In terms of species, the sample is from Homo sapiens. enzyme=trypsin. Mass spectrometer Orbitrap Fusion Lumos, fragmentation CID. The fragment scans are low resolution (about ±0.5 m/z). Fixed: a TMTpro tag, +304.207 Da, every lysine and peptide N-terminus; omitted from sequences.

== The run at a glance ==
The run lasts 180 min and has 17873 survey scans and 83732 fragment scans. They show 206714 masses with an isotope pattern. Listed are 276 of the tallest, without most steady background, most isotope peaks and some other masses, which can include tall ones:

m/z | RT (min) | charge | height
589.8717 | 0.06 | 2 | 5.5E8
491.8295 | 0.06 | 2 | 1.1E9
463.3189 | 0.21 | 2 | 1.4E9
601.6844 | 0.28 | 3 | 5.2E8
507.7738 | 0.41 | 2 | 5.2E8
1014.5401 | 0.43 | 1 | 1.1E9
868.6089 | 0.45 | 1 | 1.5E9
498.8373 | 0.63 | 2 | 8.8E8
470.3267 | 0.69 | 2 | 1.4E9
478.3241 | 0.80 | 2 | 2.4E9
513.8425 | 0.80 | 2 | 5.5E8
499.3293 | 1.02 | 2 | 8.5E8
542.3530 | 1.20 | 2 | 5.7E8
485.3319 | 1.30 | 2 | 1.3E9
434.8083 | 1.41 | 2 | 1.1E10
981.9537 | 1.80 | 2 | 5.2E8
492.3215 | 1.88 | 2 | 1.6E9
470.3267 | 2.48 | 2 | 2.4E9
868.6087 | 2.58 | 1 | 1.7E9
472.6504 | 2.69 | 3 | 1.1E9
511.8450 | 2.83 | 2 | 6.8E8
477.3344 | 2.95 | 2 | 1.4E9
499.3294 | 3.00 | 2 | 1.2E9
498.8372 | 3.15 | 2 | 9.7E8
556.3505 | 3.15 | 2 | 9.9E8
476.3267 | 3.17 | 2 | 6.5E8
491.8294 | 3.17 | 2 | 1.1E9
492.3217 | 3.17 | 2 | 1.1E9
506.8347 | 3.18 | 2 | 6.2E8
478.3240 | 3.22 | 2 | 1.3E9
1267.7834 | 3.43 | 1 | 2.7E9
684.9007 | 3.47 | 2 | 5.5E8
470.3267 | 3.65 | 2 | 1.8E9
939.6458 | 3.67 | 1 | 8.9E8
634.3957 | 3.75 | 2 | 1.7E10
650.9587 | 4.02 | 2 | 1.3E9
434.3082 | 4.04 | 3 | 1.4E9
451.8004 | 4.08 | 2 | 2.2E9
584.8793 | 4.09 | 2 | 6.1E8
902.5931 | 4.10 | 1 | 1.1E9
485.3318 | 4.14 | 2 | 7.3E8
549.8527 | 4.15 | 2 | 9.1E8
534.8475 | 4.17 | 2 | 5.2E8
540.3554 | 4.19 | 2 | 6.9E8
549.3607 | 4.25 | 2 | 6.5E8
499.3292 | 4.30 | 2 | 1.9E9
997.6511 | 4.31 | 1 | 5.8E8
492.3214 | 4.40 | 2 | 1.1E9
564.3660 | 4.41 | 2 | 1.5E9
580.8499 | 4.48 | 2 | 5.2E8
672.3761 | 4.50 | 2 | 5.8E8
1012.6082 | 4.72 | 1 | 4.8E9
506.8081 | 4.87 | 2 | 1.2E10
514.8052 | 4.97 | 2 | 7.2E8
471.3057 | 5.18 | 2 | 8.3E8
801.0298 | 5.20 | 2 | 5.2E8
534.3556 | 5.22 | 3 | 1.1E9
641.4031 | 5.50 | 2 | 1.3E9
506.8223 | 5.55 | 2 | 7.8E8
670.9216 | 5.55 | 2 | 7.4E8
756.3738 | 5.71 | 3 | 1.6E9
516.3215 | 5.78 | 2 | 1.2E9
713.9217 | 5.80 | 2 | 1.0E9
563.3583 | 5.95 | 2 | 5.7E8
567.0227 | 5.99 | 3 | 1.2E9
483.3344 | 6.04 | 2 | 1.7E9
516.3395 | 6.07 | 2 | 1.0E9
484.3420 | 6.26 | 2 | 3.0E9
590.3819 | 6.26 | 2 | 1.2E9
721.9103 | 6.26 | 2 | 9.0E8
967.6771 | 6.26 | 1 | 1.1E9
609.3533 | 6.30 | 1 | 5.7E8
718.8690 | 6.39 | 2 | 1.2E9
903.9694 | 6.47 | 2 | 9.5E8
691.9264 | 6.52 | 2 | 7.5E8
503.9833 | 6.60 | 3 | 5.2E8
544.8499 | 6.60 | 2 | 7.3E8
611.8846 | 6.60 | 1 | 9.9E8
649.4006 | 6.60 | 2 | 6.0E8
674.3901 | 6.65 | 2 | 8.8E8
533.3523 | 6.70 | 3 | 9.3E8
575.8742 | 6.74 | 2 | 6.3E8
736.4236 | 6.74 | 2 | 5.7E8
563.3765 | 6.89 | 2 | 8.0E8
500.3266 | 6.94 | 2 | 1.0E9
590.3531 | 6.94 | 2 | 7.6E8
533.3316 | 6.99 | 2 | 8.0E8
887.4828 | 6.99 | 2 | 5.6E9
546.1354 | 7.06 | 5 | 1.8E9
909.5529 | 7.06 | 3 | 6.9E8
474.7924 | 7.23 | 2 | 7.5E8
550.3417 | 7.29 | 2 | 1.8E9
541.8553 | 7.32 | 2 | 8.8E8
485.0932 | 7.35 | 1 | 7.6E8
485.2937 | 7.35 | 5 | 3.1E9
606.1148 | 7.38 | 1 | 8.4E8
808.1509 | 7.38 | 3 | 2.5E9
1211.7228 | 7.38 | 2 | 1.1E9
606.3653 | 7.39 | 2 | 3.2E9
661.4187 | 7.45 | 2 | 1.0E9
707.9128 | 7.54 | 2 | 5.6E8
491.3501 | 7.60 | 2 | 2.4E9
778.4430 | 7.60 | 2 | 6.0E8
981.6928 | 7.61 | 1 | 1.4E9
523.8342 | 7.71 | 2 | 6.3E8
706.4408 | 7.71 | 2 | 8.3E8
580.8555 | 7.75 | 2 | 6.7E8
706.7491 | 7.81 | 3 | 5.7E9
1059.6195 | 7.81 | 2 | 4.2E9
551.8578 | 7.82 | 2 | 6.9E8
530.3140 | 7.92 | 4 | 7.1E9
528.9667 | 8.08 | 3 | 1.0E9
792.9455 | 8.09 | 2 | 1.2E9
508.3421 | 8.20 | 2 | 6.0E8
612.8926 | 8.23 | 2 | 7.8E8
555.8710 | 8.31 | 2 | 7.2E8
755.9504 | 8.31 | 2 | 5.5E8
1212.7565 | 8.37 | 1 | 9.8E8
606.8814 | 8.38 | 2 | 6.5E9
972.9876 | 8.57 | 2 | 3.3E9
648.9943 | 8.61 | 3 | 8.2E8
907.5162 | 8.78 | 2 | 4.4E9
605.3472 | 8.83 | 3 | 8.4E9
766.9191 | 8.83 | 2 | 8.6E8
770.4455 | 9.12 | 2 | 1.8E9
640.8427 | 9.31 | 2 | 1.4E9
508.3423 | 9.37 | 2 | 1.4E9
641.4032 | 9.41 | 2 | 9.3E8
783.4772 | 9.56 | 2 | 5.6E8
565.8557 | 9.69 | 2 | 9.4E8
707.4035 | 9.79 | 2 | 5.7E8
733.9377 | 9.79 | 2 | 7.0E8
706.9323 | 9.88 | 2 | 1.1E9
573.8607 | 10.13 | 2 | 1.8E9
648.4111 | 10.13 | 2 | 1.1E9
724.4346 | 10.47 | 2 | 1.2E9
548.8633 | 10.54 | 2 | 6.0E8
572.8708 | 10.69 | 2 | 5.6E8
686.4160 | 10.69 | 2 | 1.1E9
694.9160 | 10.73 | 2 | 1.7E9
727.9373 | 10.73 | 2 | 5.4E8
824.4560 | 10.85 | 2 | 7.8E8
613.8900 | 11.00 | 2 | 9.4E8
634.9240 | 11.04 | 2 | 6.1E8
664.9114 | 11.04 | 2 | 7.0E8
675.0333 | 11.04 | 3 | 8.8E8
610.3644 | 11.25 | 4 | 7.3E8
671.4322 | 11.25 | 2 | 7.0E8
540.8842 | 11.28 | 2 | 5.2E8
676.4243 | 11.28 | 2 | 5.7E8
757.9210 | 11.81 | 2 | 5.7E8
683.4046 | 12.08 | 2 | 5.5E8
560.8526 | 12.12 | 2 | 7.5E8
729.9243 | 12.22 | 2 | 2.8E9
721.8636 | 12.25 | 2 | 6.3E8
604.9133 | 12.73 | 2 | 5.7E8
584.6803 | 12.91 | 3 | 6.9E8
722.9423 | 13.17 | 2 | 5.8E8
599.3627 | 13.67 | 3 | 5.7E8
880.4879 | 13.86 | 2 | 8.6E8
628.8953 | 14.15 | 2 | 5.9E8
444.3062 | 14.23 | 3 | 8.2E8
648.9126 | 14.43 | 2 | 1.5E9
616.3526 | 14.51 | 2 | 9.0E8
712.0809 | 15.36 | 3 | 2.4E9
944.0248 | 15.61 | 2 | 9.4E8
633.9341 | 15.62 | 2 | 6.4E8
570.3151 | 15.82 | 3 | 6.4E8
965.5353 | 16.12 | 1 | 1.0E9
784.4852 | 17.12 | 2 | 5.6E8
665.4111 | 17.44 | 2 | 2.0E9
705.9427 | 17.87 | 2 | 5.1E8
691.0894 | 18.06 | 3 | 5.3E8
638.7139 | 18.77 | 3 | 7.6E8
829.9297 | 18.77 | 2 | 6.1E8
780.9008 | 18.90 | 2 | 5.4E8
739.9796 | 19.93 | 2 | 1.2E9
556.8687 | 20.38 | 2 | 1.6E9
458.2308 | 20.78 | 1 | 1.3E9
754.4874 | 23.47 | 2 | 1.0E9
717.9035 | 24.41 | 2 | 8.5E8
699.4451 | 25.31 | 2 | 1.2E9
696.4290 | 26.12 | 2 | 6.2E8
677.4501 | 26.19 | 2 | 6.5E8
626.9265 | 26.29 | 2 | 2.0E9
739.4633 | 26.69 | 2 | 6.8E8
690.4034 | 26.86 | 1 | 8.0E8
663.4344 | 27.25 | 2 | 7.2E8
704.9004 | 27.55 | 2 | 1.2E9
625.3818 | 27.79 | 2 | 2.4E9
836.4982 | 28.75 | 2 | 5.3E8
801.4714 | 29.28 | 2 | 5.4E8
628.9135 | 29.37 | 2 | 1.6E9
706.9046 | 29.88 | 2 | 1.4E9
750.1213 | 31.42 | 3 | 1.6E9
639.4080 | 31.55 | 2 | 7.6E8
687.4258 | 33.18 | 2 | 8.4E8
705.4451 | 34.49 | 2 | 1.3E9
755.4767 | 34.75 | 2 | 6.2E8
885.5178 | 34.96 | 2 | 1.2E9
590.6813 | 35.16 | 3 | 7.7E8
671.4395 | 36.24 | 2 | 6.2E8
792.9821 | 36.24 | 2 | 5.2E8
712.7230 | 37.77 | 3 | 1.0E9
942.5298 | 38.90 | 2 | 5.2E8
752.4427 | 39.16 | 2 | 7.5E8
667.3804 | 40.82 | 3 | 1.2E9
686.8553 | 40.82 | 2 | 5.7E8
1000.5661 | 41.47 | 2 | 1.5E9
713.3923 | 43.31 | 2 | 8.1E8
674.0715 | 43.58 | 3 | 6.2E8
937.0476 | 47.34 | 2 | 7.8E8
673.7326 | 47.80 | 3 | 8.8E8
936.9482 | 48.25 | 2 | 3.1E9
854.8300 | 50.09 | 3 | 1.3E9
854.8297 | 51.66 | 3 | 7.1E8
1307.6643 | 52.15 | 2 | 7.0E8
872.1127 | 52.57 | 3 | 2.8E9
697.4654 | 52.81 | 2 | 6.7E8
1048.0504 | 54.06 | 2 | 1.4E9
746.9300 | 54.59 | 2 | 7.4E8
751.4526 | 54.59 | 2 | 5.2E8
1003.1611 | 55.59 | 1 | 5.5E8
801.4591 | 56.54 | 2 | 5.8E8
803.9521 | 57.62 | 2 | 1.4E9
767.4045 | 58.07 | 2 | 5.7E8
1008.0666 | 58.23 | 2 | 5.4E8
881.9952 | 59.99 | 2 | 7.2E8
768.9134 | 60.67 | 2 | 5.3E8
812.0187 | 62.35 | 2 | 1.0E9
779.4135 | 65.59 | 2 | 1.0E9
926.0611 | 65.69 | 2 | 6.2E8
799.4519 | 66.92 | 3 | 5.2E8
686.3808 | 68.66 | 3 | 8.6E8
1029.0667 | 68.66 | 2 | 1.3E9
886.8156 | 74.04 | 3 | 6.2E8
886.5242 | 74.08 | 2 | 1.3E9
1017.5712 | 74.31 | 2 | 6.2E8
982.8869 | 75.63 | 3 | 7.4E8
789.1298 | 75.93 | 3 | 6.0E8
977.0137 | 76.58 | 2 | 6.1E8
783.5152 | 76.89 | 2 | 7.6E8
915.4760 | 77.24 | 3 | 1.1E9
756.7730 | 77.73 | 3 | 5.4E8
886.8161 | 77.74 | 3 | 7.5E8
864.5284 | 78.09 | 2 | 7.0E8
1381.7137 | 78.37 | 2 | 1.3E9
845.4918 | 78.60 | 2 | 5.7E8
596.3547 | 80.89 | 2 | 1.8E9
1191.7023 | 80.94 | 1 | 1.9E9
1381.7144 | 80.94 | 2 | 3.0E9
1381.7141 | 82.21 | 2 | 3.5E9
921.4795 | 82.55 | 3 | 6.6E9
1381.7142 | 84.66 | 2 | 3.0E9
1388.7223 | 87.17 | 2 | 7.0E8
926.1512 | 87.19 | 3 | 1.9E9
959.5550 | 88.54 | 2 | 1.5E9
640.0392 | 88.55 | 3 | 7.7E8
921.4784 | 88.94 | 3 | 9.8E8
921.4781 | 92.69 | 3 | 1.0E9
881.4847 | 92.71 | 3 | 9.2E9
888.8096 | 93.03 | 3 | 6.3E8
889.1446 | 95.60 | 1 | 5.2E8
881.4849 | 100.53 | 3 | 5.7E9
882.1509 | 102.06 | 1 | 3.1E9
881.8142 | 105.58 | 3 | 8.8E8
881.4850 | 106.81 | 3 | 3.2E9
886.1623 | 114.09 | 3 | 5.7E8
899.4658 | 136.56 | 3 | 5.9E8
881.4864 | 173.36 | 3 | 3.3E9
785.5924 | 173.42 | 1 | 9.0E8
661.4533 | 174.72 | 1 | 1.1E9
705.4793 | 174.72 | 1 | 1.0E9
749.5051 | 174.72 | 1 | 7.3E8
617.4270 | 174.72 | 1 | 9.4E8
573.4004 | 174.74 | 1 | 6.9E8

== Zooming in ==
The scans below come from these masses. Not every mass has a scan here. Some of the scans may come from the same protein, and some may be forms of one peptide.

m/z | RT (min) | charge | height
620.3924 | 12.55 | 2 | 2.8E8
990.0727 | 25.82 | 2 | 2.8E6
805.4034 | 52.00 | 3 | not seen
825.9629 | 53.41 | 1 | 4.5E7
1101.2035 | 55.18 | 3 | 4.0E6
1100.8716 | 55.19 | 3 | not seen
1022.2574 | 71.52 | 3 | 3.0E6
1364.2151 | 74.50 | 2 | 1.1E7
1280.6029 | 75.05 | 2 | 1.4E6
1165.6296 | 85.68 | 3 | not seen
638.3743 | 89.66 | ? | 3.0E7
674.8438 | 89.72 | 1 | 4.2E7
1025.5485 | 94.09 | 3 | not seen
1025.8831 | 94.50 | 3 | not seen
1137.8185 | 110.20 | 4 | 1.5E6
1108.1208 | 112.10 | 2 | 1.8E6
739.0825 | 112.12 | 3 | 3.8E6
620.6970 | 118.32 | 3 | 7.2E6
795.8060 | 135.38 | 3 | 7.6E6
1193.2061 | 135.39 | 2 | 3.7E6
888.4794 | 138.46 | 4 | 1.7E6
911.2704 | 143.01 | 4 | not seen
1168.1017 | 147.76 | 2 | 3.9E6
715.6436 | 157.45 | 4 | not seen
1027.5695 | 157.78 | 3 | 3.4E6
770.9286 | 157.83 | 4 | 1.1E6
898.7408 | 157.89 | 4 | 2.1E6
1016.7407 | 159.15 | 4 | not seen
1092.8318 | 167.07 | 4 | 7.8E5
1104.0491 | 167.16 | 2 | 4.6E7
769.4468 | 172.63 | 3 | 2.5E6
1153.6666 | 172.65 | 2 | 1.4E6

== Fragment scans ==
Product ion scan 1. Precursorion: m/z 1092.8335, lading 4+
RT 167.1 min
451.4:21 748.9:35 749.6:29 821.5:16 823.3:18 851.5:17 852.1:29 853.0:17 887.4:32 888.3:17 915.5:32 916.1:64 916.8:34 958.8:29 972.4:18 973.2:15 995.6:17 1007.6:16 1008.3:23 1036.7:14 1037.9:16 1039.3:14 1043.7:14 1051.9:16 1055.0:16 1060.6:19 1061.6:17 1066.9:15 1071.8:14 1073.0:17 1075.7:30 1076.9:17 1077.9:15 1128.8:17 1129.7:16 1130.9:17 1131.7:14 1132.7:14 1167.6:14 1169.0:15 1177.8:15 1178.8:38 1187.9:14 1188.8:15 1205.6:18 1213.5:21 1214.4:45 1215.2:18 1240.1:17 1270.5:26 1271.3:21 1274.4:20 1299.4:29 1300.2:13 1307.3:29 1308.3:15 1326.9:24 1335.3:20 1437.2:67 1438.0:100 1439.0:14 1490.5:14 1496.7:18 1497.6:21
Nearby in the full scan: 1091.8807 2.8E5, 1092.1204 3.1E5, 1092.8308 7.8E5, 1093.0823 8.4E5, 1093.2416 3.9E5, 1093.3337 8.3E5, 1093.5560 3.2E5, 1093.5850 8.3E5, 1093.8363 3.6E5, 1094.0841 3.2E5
Interpretation: M[+15.9949]DGGSGGLGSGDNAPTTEALFVALGAGVTALSHPLLYVK
Certainty: fairly high
Other contenders: none found
Protein: Mitochondrial carrier homolog 1 (MTCH1, Q9NZJ7)
Marked peaks:
1437.2: y25 2+
748.9: b14 2+
915.5: y15 2+
887.4: y14 2+
1270.5: b24 2+
1497.6: b14 M+1
451.4: y1
1496.7: b14
972.4: y16 2+
823.3: y12 2+
1128.8: b21 2+
1130.9: y19 2+
995.6: b8
851.5: y13 2+
1055.0: b20 2+
1007.6: y17 2+
1036.7: y6

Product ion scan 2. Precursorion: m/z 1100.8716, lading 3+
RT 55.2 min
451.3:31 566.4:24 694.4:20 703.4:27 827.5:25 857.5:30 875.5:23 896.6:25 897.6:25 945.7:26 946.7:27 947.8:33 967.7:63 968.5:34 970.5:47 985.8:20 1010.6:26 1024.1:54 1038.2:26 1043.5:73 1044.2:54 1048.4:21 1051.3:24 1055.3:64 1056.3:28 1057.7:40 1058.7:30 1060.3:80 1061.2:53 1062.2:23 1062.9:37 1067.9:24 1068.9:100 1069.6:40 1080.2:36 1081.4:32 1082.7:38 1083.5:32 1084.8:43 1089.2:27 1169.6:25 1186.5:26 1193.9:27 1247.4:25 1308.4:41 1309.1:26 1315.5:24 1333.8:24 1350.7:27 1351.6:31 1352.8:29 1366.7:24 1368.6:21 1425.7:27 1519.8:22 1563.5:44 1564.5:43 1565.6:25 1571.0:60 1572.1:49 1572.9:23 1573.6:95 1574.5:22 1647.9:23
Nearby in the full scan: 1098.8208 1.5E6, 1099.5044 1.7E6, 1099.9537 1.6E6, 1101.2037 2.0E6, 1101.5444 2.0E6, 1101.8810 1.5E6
Interpretation: SSSQYIESFWQSSQSQNFTAHDK
Certainty: high
Other contenders: none found
Protein: Torsin-1A-interacting protein 1 (TOR1AIP1, Q5JTV8)
Marked peaks:
970.5: b6
451.3: y1
1351.6: y9
857.5: b5
1352.8: y9 M+1
703.4: y3
1425.7: b22 2+
1186.5: b8
827.5: y12 2+
1169.6: b8-NH3
566.4: y2 or b3
1315.5: b9-H2O
1333.8: b9 or y9-H2O
1647.9: b11
875.5: y5
1519.8: b10
1368.6: y20 2+ or b21 2+
694.4: b4

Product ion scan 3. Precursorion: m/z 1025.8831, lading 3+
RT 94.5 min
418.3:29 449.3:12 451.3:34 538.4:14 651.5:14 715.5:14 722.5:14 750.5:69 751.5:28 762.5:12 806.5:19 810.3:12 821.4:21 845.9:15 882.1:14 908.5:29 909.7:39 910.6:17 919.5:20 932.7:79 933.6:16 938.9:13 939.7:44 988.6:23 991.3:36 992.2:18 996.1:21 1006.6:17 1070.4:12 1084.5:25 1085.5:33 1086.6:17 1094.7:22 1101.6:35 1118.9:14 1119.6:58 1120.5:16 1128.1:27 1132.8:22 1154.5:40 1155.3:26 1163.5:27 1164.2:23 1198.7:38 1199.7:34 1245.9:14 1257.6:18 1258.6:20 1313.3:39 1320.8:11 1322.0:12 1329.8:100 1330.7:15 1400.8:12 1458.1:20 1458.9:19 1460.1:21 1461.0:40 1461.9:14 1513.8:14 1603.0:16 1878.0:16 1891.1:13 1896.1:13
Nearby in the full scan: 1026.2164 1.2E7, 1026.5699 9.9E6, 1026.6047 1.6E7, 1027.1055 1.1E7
Interpretation: LPAELQELPGLSHQ[+0.9840]YWSAPSDK
Certainty: fairly high
Other contenders: none found
Protein: DNA repair nuclease/redox regulator APEX1 (APEX1, P27695)
Marked peaks:
1329.8: y21 2+
750.5: y4
1119.6: b17-H2O 2+ or b17-NH3 2+
939.7: y14 2+
1313.3: b21 2+
1198.7: b8
991.3: b15 2+
1199.7: b8 M+1
451.3: y1
1085.5: b7
908.5: y6
418.3: b1
751.5: y4 M+1
1163.5: b18 2+
1128.1: b17 2+
1084.5: b16 2+
1094.7: y7
821.4: y5
996.1: y15 2+
1257.6: y8
1086.6: b7 M+1
1878.0: y14
845.9: b13 2+
1245.9: y19 2+
882.1: y13-H2O 2+
715.5: b4
762.5: y10 2+
1320.8: y21-H2O 2+

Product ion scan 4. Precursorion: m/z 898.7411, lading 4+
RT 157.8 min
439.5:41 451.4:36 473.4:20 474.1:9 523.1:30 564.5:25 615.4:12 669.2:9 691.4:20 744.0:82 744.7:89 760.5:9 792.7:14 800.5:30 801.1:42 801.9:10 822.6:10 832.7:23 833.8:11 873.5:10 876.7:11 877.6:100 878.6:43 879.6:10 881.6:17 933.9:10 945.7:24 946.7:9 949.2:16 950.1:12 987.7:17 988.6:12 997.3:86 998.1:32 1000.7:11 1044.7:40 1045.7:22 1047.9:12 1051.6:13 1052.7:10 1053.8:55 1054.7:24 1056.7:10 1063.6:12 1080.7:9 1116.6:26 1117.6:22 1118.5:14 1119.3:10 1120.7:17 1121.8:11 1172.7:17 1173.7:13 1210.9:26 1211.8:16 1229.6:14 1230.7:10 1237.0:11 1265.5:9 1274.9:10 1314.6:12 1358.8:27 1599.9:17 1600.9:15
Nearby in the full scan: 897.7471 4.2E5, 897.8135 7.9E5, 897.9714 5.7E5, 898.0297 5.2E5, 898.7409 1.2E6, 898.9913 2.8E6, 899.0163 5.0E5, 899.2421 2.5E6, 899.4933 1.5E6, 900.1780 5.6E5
Interpretation: AEITLLVQGQELPEFWEALGGEPSEIK
Certainty: high
Other contenders: none found
Protein: Protein flightless-1 homolog (FLII, Q13045)
Marked peaks:
877.6: y5
997.3: y15 2+
744.0: b11 2+
1053.8: y16 2+
878.6: y5 M+1
439.5: y5 2+
1044.7: b7
451.4: y1
523.1: b7 2+
800.5: b12 2+
1210.9: y19 2+
564.5: y2
945.7: b6
832.7: b5
691.4: a4
1599.9: b12 or y26-H2O 2+
1172.7: b8
1120.7: y8
1173.7: b8 M+1
1063.6: y7
833.8: b5 M+1
1237.0: b19 2+
1121.8: y8 M+1
1274.9: y20 2+
1265.5: b20 2+
946.7: b6 M+1

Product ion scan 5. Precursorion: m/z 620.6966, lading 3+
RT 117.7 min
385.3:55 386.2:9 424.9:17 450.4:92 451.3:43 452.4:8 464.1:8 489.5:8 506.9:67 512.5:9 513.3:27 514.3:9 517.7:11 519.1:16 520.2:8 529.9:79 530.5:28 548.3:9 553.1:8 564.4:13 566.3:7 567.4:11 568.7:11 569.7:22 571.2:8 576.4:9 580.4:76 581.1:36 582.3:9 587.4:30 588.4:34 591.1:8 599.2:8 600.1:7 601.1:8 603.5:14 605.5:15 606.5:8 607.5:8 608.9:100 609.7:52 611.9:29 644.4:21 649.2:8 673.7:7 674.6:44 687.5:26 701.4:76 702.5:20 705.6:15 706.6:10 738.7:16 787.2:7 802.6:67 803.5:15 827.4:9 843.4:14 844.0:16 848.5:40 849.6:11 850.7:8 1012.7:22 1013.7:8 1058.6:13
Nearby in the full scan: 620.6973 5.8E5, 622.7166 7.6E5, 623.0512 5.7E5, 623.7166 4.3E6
Interpretation: LAVVDPLFGMQPIR
Certainty: high
Other contenders: none found
Protein: Asparagine synthetase [glutamine-hydrolyzing] (ASNS, P08243)
Marked peaks:
608.9: b9 2+
529.9: y9 2+
701.4: y6
580.4: b8 2+
506.9: b7 2+
802.6: b5
385.3: y3
674.6: b10 2+
848.5: y7
588.4: b3
587.4: y10 2+
513.3: y4
687.5: b4
1012.7: b7
644.4: y5
702.5: y6 M+1
424.9: y7 2+
738.7: b11 2+
803.5: b5 M+1
1058.6: y9
849.6: y7 M+1
514.3: y4 M+1
386.2: y3 M+1
1013.7: b7 M+1
489.5: b2
787.2: b12 2+

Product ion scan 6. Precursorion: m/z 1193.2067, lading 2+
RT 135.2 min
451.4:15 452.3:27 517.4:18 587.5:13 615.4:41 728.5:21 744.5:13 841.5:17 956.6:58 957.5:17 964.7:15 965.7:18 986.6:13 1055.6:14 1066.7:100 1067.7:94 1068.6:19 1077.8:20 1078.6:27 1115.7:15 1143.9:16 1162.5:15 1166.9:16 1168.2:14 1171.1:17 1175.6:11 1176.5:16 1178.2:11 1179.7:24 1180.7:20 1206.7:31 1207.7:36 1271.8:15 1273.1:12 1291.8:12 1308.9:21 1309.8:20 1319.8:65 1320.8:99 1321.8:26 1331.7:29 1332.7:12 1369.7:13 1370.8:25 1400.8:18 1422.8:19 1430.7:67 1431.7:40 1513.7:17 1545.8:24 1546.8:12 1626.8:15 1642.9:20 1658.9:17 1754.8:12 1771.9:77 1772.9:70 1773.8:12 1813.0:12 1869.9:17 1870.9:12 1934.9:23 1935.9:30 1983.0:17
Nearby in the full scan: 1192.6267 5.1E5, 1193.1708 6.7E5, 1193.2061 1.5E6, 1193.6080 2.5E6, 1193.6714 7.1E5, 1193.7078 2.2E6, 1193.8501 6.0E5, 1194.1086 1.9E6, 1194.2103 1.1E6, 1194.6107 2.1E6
Interpretation: VGLGLGYLELPQINYK
Certainty: high
Other contenders: none found
Protein: Protein flightless-1 homolog (FLII, Q13045)
Marked peaks:
1066.7: y6
1771.9: b14
1772.9: b14 M+1
1319.8: b10
1206.7: b9
1179.7: y7
1308.9: y8
728.5: y3
1077.8: b8
1180.7: y7 M+1
1309.8: y8 M+1
841.5: y4
964.7: b7
451.4: y1
744.5: b5
1291.8: y8-NH3 or a10

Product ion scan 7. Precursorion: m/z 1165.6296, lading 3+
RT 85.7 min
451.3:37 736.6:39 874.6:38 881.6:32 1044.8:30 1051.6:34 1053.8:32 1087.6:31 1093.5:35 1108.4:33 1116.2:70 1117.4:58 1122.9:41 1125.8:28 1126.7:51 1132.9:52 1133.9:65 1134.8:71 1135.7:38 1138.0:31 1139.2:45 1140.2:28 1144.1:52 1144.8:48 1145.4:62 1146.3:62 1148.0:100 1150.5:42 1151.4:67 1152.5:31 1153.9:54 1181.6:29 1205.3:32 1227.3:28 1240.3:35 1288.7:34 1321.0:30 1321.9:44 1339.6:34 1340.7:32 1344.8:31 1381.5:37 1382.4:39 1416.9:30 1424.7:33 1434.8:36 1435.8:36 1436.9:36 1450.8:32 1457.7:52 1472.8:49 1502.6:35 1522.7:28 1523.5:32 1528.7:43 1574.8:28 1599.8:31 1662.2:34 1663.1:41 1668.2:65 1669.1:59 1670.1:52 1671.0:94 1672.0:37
Interpretation: GSVSASEQGTLNPTAQDPFQLSAPGVSLK
Certainty: medium
Other contenders: none found
Protein: ATP-dependent DNA helicase Q5 (RECQL5, O94762), if the peptide is right
Marked peaks:
1144.1: y19 2+
1663.1: y13
451.3: y1
1435.8: b12
1436.9: b12 M+1
1450.8: y11
1344.8: b24 2+
1087.6: y18 2+ or b19-H2O 2+
1044.8: y8-H2O
1522.7: b28 2+

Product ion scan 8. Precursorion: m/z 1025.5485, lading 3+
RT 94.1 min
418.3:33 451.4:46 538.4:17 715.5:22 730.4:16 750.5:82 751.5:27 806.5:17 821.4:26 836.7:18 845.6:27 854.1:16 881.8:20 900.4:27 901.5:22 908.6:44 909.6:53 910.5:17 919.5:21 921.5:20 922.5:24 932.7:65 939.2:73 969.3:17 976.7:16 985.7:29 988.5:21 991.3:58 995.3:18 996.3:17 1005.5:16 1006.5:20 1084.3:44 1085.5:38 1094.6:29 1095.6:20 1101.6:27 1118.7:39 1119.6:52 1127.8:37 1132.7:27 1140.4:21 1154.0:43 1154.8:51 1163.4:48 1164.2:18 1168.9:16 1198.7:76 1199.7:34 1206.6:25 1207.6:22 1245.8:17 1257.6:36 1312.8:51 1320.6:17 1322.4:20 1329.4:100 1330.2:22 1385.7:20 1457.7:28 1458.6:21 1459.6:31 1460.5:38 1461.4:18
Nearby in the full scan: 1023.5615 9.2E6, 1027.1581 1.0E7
Compared with scan 3, the neutral mass is about 1.00 Da lighter. Recurring here: scan 3's y1, y4, y5, y6, y7, y8, y14 2+ and y21 2+.
Interpretation: LPAELQELPGLSHQYWSAPSDK
Certainty: high
Other contenders: none found
Protein: DNA repair nuclease/redox regulator APEX1 (APEX1, P27695)
Marked peaks:
1329.4: y21 2+
750.5: y4
1198.7: b8
939.2: y14 2+
991.3: b15 2+
909.6: b14 2+
1312.8: b21 2+
1163.4: b18 2+
451.4: y1
1084.3: b16 2+
908.6: y6
1118.7: b17-H2O 2+
1127.8: b17 2+
1257.6: y8
1199.7: b8 M+1
418.3: b1
1094.6: y7
845.6: b13 2+
751.5: y4 M+1
821.4: y5
715.5: b4
1095.6: y7 M+1
1385.7: y9

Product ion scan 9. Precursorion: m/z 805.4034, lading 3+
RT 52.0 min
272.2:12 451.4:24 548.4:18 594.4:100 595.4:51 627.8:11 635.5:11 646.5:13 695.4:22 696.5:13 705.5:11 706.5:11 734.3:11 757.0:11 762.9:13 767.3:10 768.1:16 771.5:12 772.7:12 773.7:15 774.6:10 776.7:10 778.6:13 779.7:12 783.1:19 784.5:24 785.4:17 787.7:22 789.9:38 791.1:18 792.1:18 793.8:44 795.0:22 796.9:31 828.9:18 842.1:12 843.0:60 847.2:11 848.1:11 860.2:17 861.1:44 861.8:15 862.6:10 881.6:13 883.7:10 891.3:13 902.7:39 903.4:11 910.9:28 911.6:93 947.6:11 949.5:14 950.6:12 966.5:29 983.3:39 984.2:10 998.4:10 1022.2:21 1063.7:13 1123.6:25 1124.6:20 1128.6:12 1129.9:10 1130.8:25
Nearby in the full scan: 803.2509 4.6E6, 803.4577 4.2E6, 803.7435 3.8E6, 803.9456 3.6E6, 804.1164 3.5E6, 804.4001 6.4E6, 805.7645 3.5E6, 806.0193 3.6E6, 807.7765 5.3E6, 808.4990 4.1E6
Interpretation: EWSLESSPAQNWTPPQPR
Certainty: fairly high
Other contenders: none found
Protein: ADP-ribosylation factor GTPase-activating protein 1 (ARFGAP1, Q8N6T3)
Marked peaks:
594.4: y5
595.4: y5 M+1
910.9: b13 2+
1123.6: y9 or b7
695.4: y6
949.5: b5
646.5: y11 2+ or b9 2+
696.5: y6 M+1
881.6: y7
272.2: y2
767.3: b11 2+

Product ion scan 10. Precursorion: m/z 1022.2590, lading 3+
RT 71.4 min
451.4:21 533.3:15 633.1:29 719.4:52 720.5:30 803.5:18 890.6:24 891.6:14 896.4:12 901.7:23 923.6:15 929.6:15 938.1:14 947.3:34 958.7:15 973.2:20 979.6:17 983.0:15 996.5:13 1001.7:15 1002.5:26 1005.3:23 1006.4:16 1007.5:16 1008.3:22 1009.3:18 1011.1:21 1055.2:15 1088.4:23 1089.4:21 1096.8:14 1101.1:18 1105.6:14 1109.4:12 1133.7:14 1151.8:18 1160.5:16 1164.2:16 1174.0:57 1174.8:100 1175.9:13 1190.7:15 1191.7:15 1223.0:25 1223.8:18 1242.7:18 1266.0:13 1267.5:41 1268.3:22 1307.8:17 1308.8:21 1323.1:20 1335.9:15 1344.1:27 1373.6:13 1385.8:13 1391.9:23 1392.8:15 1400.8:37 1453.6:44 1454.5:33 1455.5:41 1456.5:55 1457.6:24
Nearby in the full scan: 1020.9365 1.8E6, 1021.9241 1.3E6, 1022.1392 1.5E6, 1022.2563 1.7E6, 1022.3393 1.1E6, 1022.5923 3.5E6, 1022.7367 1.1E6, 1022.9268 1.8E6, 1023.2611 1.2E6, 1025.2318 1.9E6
Interpretation: VEPFLPGHYEVLDLKPNGK
Certainty: fairly high
Other contenders: none found
Protein: Asparagine synthetase [glutamine-hydrolyzing] (ASNS, P08243)
Marked peaks:
1174.0: b15 2+
719.4: y4
720.5: y4 M+1
633.1: y6 2+
890.6: b5
1088.4: y14 2+
451.4: y1
1011.1: y12 2+
1151.8: y5
1307.8: b18 2+
533.3: b2
1133.7: y5-H2O
891.6: b5 M+1

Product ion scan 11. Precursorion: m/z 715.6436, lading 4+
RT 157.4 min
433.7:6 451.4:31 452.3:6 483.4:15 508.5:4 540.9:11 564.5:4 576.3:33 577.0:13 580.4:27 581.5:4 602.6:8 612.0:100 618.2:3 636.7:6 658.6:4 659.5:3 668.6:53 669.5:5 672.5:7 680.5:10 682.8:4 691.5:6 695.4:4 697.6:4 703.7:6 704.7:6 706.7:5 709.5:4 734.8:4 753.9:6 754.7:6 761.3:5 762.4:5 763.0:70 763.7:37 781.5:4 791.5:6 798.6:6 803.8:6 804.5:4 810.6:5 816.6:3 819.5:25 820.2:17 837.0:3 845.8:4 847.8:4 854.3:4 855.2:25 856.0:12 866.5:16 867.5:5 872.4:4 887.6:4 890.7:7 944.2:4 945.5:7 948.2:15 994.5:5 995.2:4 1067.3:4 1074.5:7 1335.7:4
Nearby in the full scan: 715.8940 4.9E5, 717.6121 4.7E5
Interpretation: DLFGEVDAALPLDILTYEEK
Certainty: high
Other contenders: none found
Protein: Ribonuclease P protein subunit p14 (RPP14, O95059)
Marked peaks:
612.0: b9 2+
763.0: y10 2+
668.6: b10 2+
576.3: b8 2+
451.4: y1
580.4: y2
819.5: y11 2+
855.2: y12 2+
866.5: b5
483.4: b6 2+
948.2: y14 2+
540.9: b7 2+
680.5: b3
890.7: y13 2+
691.5: y3-H2O
452.3: y1 M+1
867.5: b5 M+1
887.6: b14 2+
944.2: b15 2+
581.5: y2 M+1
1335.7: b10
709.5: y3
872.4: y4

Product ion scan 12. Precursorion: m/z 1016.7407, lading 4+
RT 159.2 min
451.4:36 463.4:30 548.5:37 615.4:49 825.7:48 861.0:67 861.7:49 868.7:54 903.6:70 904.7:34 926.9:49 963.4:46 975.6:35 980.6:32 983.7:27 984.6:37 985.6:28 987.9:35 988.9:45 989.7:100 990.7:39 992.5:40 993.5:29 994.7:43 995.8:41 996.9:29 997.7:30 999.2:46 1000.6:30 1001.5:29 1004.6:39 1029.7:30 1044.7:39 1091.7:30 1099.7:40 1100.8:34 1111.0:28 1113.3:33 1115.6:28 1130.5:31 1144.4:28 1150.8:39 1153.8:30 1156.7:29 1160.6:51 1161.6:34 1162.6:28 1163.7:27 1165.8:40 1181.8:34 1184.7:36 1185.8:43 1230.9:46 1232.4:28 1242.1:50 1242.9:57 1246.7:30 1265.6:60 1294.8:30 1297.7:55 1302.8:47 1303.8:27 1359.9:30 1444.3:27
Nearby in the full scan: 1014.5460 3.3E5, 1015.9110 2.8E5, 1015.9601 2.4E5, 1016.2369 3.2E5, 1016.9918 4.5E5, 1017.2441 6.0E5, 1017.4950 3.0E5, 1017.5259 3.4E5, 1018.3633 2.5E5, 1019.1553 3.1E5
Interpretation: GTPPDMPVFTEQMQIQQEQLDSVMDWLTNQPR
Certainty: fairly high
Other contenders: none found
Protein: BOS complex subunit NCLN (NCLN, Q969V3)
Marked peaks:
903.6: b6
1160.6: y9
615.4: y5
1230.9: y20 2+
1099.7: b8
1044.7: y17 2+
1181.8: b18 2+
904.7: b6 M+1
1100.8: b8 M+1
1161.6: y9 M+1
980.6: y16 2+
1294.8: y21 2+
1000.6: b7
1246.7: b9
463.4: b2
1029.7: y8
1359.9: b21 2+

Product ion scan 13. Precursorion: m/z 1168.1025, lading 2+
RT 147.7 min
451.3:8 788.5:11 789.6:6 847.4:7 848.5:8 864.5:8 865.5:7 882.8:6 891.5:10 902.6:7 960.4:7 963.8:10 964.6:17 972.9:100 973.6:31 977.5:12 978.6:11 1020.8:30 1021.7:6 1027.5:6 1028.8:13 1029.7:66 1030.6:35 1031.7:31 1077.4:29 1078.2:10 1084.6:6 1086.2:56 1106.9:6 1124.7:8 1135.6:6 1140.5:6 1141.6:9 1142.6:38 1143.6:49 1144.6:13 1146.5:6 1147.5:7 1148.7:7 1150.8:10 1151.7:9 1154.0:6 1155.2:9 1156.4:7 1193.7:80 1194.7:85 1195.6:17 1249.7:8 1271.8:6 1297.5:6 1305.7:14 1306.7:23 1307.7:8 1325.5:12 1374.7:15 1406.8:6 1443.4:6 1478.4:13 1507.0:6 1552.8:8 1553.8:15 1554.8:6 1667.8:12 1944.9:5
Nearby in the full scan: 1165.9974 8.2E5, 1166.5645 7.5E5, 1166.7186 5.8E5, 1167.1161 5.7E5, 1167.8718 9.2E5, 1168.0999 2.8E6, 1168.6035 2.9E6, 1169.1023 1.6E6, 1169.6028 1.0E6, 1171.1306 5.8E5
Interpretation: LEQLNQYPDFNNYLIF
Certainty: medium
Other contenders: none found
Protein: Transportin-1 (TNPO1, Q92973), if the peptide is right
Marked peaks:
1193.7: b7
1142.6: y9
1305.7: y10
788.5: b4
1124.7: y9-H2O
1552.8: b10
902.6: b5
1027.5: y8-H2O
789.6: b4 M+1

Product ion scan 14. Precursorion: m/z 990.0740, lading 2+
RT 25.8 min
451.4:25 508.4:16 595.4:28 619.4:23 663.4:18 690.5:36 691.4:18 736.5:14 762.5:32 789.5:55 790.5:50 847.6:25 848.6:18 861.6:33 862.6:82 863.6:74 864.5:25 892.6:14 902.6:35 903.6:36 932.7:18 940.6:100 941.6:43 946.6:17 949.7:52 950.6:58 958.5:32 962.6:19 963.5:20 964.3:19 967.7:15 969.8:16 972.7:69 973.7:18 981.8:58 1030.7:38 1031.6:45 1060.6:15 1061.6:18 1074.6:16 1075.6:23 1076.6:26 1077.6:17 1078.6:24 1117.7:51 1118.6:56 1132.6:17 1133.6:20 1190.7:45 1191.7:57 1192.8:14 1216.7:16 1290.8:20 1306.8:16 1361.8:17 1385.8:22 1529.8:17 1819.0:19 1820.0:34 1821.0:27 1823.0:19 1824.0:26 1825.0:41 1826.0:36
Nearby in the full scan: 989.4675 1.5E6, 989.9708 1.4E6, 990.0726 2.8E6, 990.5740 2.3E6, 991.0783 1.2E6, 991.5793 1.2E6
Interpretation: NAEAVLQSPGLSGK
Certainty: high
Other contenders: none found
Protein: Protein flightless-1 homolog (FLII, Q13045)
Marked peaks:
862.6: y6
789.5: b5
949.7: y7
1117.7: b8
1190.7: y9
1030.7: b7
690.5: b4
902.6: b6
595.4: y3
451.4: y1
619.4: b3
1077.6: y8
508.4: y2
1060.6: y8-NH3

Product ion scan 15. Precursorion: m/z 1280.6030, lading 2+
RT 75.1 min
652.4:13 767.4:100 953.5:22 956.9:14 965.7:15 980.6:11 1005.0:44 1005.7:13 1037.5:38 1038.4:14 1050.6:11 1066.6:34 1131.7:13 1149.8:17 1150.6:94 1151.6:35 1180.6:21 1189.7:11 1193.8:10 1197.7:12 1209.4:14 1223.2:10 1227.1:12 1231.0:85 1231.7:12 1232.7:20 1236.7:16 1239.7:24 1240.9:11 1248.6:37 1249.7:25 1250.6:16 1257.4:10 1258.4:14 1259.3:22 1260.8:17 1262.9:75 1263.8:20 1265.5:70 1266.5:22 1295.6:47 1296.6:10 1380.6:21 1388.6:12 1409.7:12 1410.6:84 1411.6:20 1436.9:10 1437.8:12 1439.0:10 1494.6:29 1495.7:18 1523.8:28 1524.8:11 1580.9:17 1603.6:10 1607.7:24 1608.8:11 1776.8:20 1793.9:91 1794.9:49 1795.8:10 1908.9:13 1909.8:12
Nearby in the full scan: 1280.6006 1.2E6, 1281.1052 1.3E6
Interpretation: AFEDWLNDDLGSYQGAQGNR
Certainty: fairly high
Other contenders: none found
Protein: ADP-ribosylation factor GTPase-activating protein 1 (ARFGAP1, Q8N6T3)
Marked peaks:
767.4: b4
1150.6: y11
1793.9: y16
1410.6: b9
1265.5: y12
1794.9: y16 M+1
1295.6: b8
1037.5: y10
1151.6: y11 M+1
1066.6: b6
1494.6: y14
1523.8: b10
1607.7: y15
953.5: b5
1266.5: y12 M+1
1180.6: b7
1380.6: y13
1776.8: y16-NH3
1411.6: b9 M+1
1495.7: y14 M+1
1580.9: b11
1038.4: y10 M+1
652.4: b3
1908.9: y17
1909.8: y17 M+1
1608.8: y15 M+1
1524.8: b10 M+1
980.6: y9
1296.6: b8 M+1

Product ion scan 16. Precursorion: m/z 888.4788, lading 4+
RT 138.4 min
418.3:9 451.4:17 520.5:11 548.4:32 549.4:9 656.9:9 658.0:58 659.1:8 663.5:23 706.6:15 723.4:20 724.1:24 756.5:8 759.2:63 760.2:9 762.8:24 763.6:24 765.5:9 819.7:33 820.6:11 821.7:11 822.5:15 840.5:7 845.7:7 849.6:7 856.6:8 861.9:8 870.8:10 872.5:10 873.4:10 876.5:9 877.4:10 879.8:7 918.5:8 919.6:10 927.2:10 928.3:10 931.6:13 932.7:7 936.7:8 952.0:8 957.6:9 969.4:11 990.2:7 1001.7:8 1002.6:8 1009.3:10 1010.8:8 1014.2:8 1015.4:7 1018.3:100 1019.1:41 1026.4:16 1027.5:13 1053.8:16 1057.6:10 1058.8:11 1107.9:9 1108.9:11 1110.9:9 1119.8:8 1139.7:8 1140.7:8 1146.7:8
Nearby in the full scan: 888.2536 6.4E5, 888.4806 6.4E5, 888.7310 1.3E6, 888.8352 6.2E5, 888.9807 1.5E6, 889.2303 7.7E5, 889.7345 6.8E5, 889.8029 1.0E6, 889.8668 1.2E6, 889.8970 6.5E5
Interpretation: LPAAVSTLQEMAPGTTFNPVIGDSSVDPK
Certainty: high
Other contenders: none found
Protein: 2-oxoadipate dehydrogenase complex component E1 (DHTKD1, Q96HY7)
Marked peaks:
1018.3: y17 2+
759.2: b12 2+
658.0: b10 2+
548.4: y2
663.5: y3
451.4: y1
1053.8: y18 2+
1058.8: b18-H2O 2+
549.4: y2 M+1
418.3: b1
756.5: b5
1010.8: b17 2+
1001.7: b17-H2O 2+
918.5: y6-H2O
936.7: y6
849.6: y5

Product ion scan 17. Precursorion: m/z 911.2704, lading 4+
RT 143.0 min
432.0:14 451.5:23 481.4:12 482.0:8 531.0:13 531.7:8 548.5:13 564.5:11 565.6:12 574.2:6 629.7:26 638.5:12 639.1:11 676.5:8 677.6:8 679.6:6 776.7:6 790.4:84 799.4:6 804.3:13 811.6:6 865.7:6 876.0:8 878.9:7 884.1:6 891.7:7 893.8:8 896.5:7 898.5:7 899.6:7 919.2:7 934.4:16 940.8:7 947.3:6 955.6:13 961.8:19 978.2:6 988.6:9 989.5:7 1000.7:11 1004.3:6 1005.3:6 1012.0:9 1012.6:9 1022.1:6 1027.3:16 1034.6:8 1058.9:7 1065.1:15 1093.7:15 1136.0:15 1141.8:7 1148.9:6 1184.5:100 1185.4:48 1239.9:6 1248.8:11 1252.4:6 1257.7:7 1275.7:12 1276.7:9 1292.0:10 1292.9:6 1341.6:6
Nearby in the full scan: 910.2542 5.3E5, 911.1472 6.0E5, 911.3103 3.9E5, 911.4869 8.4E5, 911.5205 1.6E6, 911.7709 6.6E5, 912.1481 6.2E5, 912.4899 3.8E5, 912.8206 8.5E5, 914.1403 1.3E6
Interpretation: YAHWVVSQPPDTYLKPLMTELLK
Certainty: high
Other contenders: none found
Protein: Transportin-1 (TNPO1, Q92973)
Marked peaks:
1184.5: y15 2+
451.5: y1
961.8: b5
1027.3: b21 3+
1136.0: y14 2+
432.0: b4 2+
531.0: b6 2+
481.4: b5 2+
1275.7: b8
638.5: b8 2+
564.5: y2
1292.0: y17 2+
1276.7: b8 M+1
676.5: b3
1341.6: y18 2+

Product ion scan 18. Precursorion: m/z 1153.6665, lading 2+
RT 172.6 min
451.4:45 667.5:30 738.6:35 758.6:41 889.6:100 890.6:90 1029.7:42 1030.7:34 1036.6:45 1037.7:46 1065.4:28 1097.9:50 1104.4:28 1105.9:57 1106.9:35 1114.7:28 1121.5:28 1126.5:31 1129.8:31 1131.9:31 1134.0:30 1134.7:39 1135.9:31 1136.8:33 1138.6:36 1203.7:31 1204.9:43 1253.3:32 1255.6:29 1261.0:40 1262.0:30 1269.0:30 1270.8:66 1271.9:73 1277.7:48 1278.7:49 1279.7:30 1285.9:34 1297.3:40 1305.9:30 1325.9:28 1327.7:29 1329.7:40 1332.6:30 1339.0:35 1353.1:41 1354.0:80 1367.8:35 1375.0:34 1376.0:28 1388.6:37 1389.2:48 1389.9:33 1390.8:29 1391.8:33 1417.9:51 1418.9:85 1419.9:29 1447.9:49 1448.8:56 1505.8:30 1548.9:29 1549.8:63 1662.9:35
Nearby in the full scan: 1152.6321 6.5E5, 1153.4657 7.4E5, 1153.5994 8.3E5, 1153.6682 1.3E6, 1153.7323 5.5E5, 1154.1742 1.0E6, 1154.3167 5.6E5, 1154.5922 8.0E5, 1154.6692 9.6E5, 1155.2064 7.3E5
Interpretation: LNLLTGLLQFPPELMFR
Certainty: fairly high
Other contenders: none found
Protein: 2-oxoadipate dehydrogenase complex component E1 (DHTKD1, Q96HY7)
Marked peaks:
889.6: y7
1270.8: b9
1417.9: b10
1278.7: y10 M+1
1447.9: y12
1277.7: y10
1036.6: y8
1029.7: b7
758.6: b4
1030.7: b7 M+1
1548.9: y13
1390.8: y11
1114.7: a8

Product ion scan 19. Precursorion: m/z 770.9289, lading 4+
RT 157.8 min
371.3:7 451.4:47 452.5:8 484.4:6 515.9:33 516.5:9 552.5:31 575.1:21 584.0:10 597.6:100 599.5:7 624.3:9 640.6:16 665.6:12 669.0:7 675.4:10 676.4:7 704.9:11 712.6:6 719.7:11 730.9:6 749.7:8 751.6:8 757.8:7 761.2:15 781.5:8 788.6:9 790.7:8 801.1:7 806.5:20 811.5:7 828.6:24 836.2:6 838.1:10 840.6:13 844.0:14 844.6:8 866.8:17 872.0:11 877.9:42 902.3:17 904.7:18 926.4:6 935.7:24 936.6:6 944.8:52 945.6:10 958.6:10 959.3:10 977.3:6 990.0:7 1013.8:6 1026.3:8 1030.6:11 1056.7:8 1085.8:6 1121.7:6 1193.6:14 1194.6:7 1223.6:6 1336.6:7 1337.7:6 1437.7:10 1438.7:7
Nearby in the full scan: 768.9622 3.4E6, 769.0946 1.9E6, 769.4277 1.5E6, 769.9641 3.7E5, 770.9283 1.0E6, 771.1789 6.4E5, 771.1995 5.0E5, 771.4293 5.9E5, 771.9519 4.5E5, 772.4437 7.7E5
Interpretation: LEQLNQYPDFNNYLIFVLTK
Certainty: fairly high
Other contenders: none found
Protein: Transportin-1 (TNPO1, Q92973)
Marked peaks:
597.6: b7 2+
944.8: y13 2+
451.4: y1
515.9: b6 2+
552.5: y2
935.7: y13-H2O 2+
902.3: b5
1193.6: b7
665.6: y3
1030.6: b6
675.4: b3
788.6: b4
1026.3: y14 2+
452.5: y1 M+1
1194.6: b7 M+1
1085.8: b15 2+

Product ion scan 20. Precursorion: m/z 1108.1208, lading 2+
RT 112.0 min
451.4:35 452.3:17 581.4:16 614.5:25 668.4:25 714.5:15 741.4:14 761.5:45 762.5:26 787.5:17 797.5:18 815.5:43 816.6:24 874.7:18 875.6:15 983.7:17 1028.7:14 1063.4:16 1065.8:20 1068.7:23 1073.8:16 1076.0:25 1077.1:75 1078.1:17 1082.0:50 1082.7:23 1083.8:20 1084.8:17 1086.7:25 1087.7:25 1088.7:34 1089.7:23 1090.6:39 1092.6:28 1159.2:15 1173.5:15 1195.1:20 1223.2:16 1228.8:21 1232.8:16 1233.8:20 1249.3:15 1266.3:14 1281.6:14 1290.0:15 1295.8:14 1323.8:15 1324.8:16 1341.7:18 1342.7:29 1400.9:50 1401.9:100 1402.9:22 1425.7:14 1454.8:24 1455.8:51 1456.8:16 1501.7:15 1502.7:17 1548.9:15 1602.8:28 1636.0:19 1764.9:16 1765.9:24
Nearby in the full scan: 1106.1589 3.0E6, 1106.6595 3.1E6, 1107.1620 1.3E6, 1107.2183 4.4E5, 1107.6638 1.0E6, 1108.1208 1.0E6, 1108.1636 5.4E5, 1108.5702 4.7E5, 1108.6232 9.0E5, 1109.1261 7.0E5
Interpretation: FESFPAGSTLIFYK
Certainty: high
Other contenders: none found
Protein: Torsin-1A-interacting protein 1 (TOR1AIP1, Q5JTV8) (or a close relative)
Marked peaks:
1400.9: y10
761.5: y3
815.5: b4
451.4: y1
1088.7: y6
762.5: y3 M+1
668.4: b3
614.5: y2
816.6: b4 M+1
1454.8: b11
1089.7: y6 M+1
1228.8: b9
874.7: y4
797.5: b4-H2O
1341.7: b10
983.7: b6
452.3: b1
787.5: a4
581.4: b2
1764.9: b13
1232.8: y8
1323.8: b10-H2O

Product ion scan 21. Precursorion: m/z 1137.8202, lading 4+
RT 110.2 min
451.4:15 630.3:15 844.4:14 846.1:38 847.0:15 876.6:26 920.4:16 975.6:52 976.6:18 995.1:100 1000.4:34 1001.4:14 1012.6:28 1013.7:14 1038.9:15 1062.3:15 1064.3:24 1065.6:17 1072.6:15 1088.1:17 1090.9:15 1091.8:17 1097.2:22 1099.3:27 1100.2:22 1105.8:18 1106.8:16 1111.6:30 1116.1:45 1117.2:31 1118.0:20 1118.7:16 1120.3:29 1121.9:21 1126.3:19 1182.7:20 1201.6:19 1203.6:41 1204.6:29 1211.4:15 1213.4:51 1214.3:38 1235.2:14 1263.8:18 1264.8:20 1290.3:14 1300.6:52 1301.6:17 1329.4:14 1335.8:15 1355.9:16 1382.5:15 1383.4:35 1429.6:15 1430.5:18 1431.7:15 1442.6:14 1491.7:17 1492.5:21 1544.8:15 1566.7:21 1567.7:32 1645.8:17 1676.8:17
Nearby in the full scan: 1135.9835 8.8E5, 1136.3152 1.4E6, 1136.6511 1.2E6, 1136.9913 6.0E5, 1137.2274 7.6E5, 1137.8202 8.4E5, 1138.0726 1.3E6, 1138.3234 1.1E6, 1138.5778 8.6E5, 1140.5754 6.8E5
Interpretation: QVINEGEEPENFFWVGIGAQKPYDDDAEYM[+15.9949]K isolated at M+1
Certainty: very low
Other contenders: QVINEGEEPEN[+0.9840]FFWVGIGAQKPYDDDAEYM[+15.9949]K (very low); QVIN[+0.9840]EGEEPENFFWVGIGAQKPYDDDAEYM[+15.9949]K (very low); Q[+0.9840]VINEGEEPENFFWVGIGAQKPYDDDAEYM[+15.9949]K (very low)
Protein: Protein flightless-1 homolog (FLII, Q13045), if the peptide is right
Marked peaks (first sequence):
1300.6: b9
1213.4: y16 2+
1203.6: b8
846.1: b12 2+
1000.4: y11 2+
1204.6: b8 M+1
1566.7: y10
1263.8: y27 3+
1301.6: b9 M+1
1491.7: b21 2+
1355.9: y18 2+
1062.3: b15 2+
451.4: y1
1211.4: b19 2+
1429.6: b10

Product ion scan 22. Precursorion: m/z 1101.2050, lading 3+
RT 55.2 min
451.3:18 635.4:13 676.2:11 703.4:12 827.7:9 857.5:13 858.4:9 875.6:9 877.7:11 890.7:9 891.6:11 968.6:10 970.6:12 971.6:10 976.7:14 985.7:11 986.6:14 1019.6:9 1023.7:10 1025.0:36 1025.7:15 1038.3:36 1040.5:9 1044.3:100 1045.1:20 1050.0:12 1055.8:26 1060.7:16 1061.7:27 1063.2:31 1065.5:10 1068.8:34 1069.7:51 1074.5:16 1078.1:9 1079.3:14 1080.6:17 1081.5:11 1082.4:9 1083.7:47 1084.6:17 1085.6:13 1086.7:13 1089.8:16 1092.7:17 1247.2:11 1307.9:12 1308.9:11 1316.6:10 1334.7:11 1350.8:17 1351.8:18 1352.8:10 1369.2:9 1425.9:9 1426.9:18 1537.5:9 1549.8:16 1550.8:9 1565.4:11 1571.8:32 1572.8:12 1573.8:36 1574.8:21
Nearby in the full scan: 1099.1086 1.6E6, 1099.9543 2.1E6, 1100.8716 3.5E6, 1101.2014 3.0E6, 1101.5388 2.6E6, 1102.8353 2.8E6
Interpretation: SSSQYIESFWQSSQSQNFTAHDK isolated at M+1
Certainty: low
Other contenders: SSSQ[+0.9840]YIESFWQSSQSQNFTAHDK (very low); SSSQYIESFWQSSQ[+0.9840]SQNFTAHDK (very low)
Protein: Torsin-1A-interacting protein 1 (TOR1AIP1, Q5JTV8), if the peptide is right
Marked peaks (first sequence):
1351.8: y9
451.3: y1
857.5: b5
970.6: b6
703.4: y3
1334.7: y9-NH3
891.6: y13 2+
1352.8: y9 M+1
1316.6: b9-NH3
827.7: y12 2+
1425.9: b22 2+
875.6: y5

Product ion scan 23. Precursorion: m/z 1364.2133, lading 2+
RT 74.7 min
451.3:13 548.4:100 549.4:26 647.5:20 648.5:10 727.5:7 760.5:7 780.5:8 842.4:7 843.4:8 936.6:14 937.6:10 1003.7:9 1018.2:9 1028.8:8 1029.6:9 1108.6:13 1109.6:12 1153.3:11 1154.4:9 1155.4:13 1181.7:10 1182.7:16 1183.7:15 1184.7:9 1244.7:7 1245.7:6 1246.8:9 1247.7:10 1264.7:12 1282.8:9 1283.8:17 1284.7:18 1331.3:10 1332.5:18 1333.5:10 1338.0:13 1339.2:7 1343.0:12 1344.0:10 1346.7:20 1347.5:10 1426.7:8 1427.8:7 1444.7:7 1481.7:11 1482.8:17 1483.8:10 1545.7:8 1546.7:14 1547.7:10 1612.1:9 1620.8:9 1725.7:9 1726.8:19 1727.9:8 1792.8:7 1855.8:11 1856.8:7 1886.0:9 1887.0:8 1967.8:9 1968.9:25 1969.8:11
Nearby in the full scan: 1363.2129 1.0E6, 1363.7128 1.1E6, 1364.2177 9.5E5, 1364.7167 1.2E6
Interpretation: VTFQGVGDEEDEDEIIVPK
Certainty: high
Other contenders: none found
Protein: CD2 antigen cytoplasmic tail-binding protein 2 (CD2BP2, O95400)
Marked peaks:
548.4: y2
549.4: y2 M+1
647.5: y3
936.6: b6
1108.6: b8
451.3: y1
1109.6: b8 M+1
1481.7: b11
937.6: b6 M+1
648.5: y3 M+1
1725.7: b13
1246.8: y8
1029.6: y16-H2O 2+
1967.8: b15
780.5: b4
760.5: y4

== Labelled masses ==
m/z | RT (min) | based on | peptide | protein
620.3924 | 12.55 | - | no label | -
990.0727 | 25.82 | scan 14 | NAEAVLQSPGLSGK | FLII
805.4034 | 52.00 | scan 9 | EWSLESSPAQNWTPPQPR | ARFGAP1
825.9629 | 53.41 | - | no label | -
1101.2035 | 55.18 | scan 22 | SSSQYIESFWQSSQSQNFTAHDK isolated at M+1 (uncertain) | TOR1AIP1, if the peptide is right
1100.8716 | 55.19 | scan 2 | SSSQYIESFWQSSQSQNFTAHDK | TOR1AIP1
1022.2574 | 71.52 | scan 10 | VEPFLPGHYEVLDLKPNGK | ASNS
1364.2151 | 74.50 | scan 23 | VTFQGVGDEEDEDEIIVPK | CD2BP2
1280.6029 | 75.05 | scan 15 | AFEDWLNDDLGSYQGAQGNR | ARFGAP1
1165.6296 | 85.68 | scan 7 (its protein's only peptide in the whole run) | GSVSASEQGTLNPTAQDPFQLSAPGVSLK (uncertain) | RECQL5, if the peptide is right (rests on one peptide)
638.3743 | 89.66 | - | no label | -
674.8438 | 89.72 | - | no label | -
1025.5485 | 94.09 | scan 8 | LPAELQELPGLSHQYWSAPSDK | APEX1
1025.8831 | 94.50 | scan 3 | LPAELQELPGLSHQ[+0.9840]YWSAPSDK | APEX1
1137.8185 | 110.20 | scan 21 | QVINEGEEPENFFWVGIGAQKPYDDDAEYM[+15.9949]K isolated at M+1 (only a guess) | FLII, if the peptide is right
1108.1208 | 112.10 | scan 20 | FESFPAGSTLIFYK | TOR1AIP1 (or a close relative)
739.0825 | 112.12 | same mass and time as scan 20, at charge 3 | FESFPAGSTLIFYK | TOR1AIP1 (or a close relative)
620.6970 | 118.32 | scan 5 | LAVVDPLFGMQPIR | ASNS
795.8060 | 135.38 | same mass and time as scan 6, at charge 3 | VGLGLGYLELPQINYK | FLII
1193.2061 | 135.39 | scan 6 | VGLGLGYLELPQINYK | FLII
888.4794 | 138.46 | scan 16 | LPAAVSTLQEMAPGTTFNPVIGDSSVDPK | DHTKD1
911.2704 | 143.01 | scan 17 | YAHWVVSQPPDTYLKPLMTELLK | TNPO1
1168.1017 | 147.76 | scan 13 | LEQLNQYPDFNNYLIF (uncertain) | TNPO1, if the peptide is right
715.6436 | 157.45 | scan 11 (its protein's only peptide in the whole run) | DLFGEVDAALPLDILTYEEK | RPP14 (rests on one peptide)
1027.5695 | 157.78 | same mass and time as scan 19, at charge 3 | LEQLNQYPDFNNYLIFVLTK | TNPO1
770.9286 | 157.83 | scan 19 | LEQLNQYPDFNNYLIFVLTK | TNPO1
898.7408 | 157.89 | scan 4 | AEITLLVQGQELPEFWEALGGEPSEIK | FLII
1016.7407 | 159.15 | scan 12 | GTPPDMPVFTEQMQIQQEQLDSVMDWLTNQPR | NCLN
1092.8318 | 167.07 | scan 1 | M[+15.9949]DGGSGGLGSGDNAPTTEALFVALGAGVTALSHPLLYVK | MTCH1
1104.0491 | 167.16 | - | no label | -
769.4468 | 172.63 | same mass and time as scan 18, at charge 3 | LNLLTGLLQFPPELMFR | DHTKD1
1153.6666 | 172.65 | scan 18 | LNLLTGLLQFPPELMFR | DHTKD1

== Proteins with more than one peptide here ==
- Scans 2 and 20: 2 peptides of Torsin-1A-interacting protein 1 (TOR1AIP1, Q5JTV8). These scans cover residues 252-274 and 481-494 of its 583 residues. 1 of the peptides could also come from a close relative. Scan 22 may belong here too.
- Scans 4, 6 and 14: 3 peptides of Protein flightless-1 homolog (FLII, Q13045). These scans cover residues 688-714, 731-746 and 849-862 of its 1269 residues. Scan 21 may belong here too.
- Scans 5 and 10: 2 peptides of Asparagine synthetase [glutamine-hydrolyzing] (ASNS, P08243). These scans cover residues 50-63 and 177-195 of its 561 residues.
- Scans 9 and 15: 2 peptides of ADP-ribosylation factor GTPase-activating protein 1 (ARFGAP1, Q8N6T3). These scans cover residues 123-140 and 163-182 of its 406 residues.
- Scans 16 and 18: 2 peptides of 2-oxoadipate dehydrogenase complex component E1 (DHTKD1, Q96HY7). These scans cover residues 227-243 and 772-800 of its 919 residues.
- Scans 17 and 19: 2 peptides of Transportin-1 (TNPO1, Q92973). These scans cover residues 45-64 and 473-495 of its 898 residues. Scan 13 may belong here too.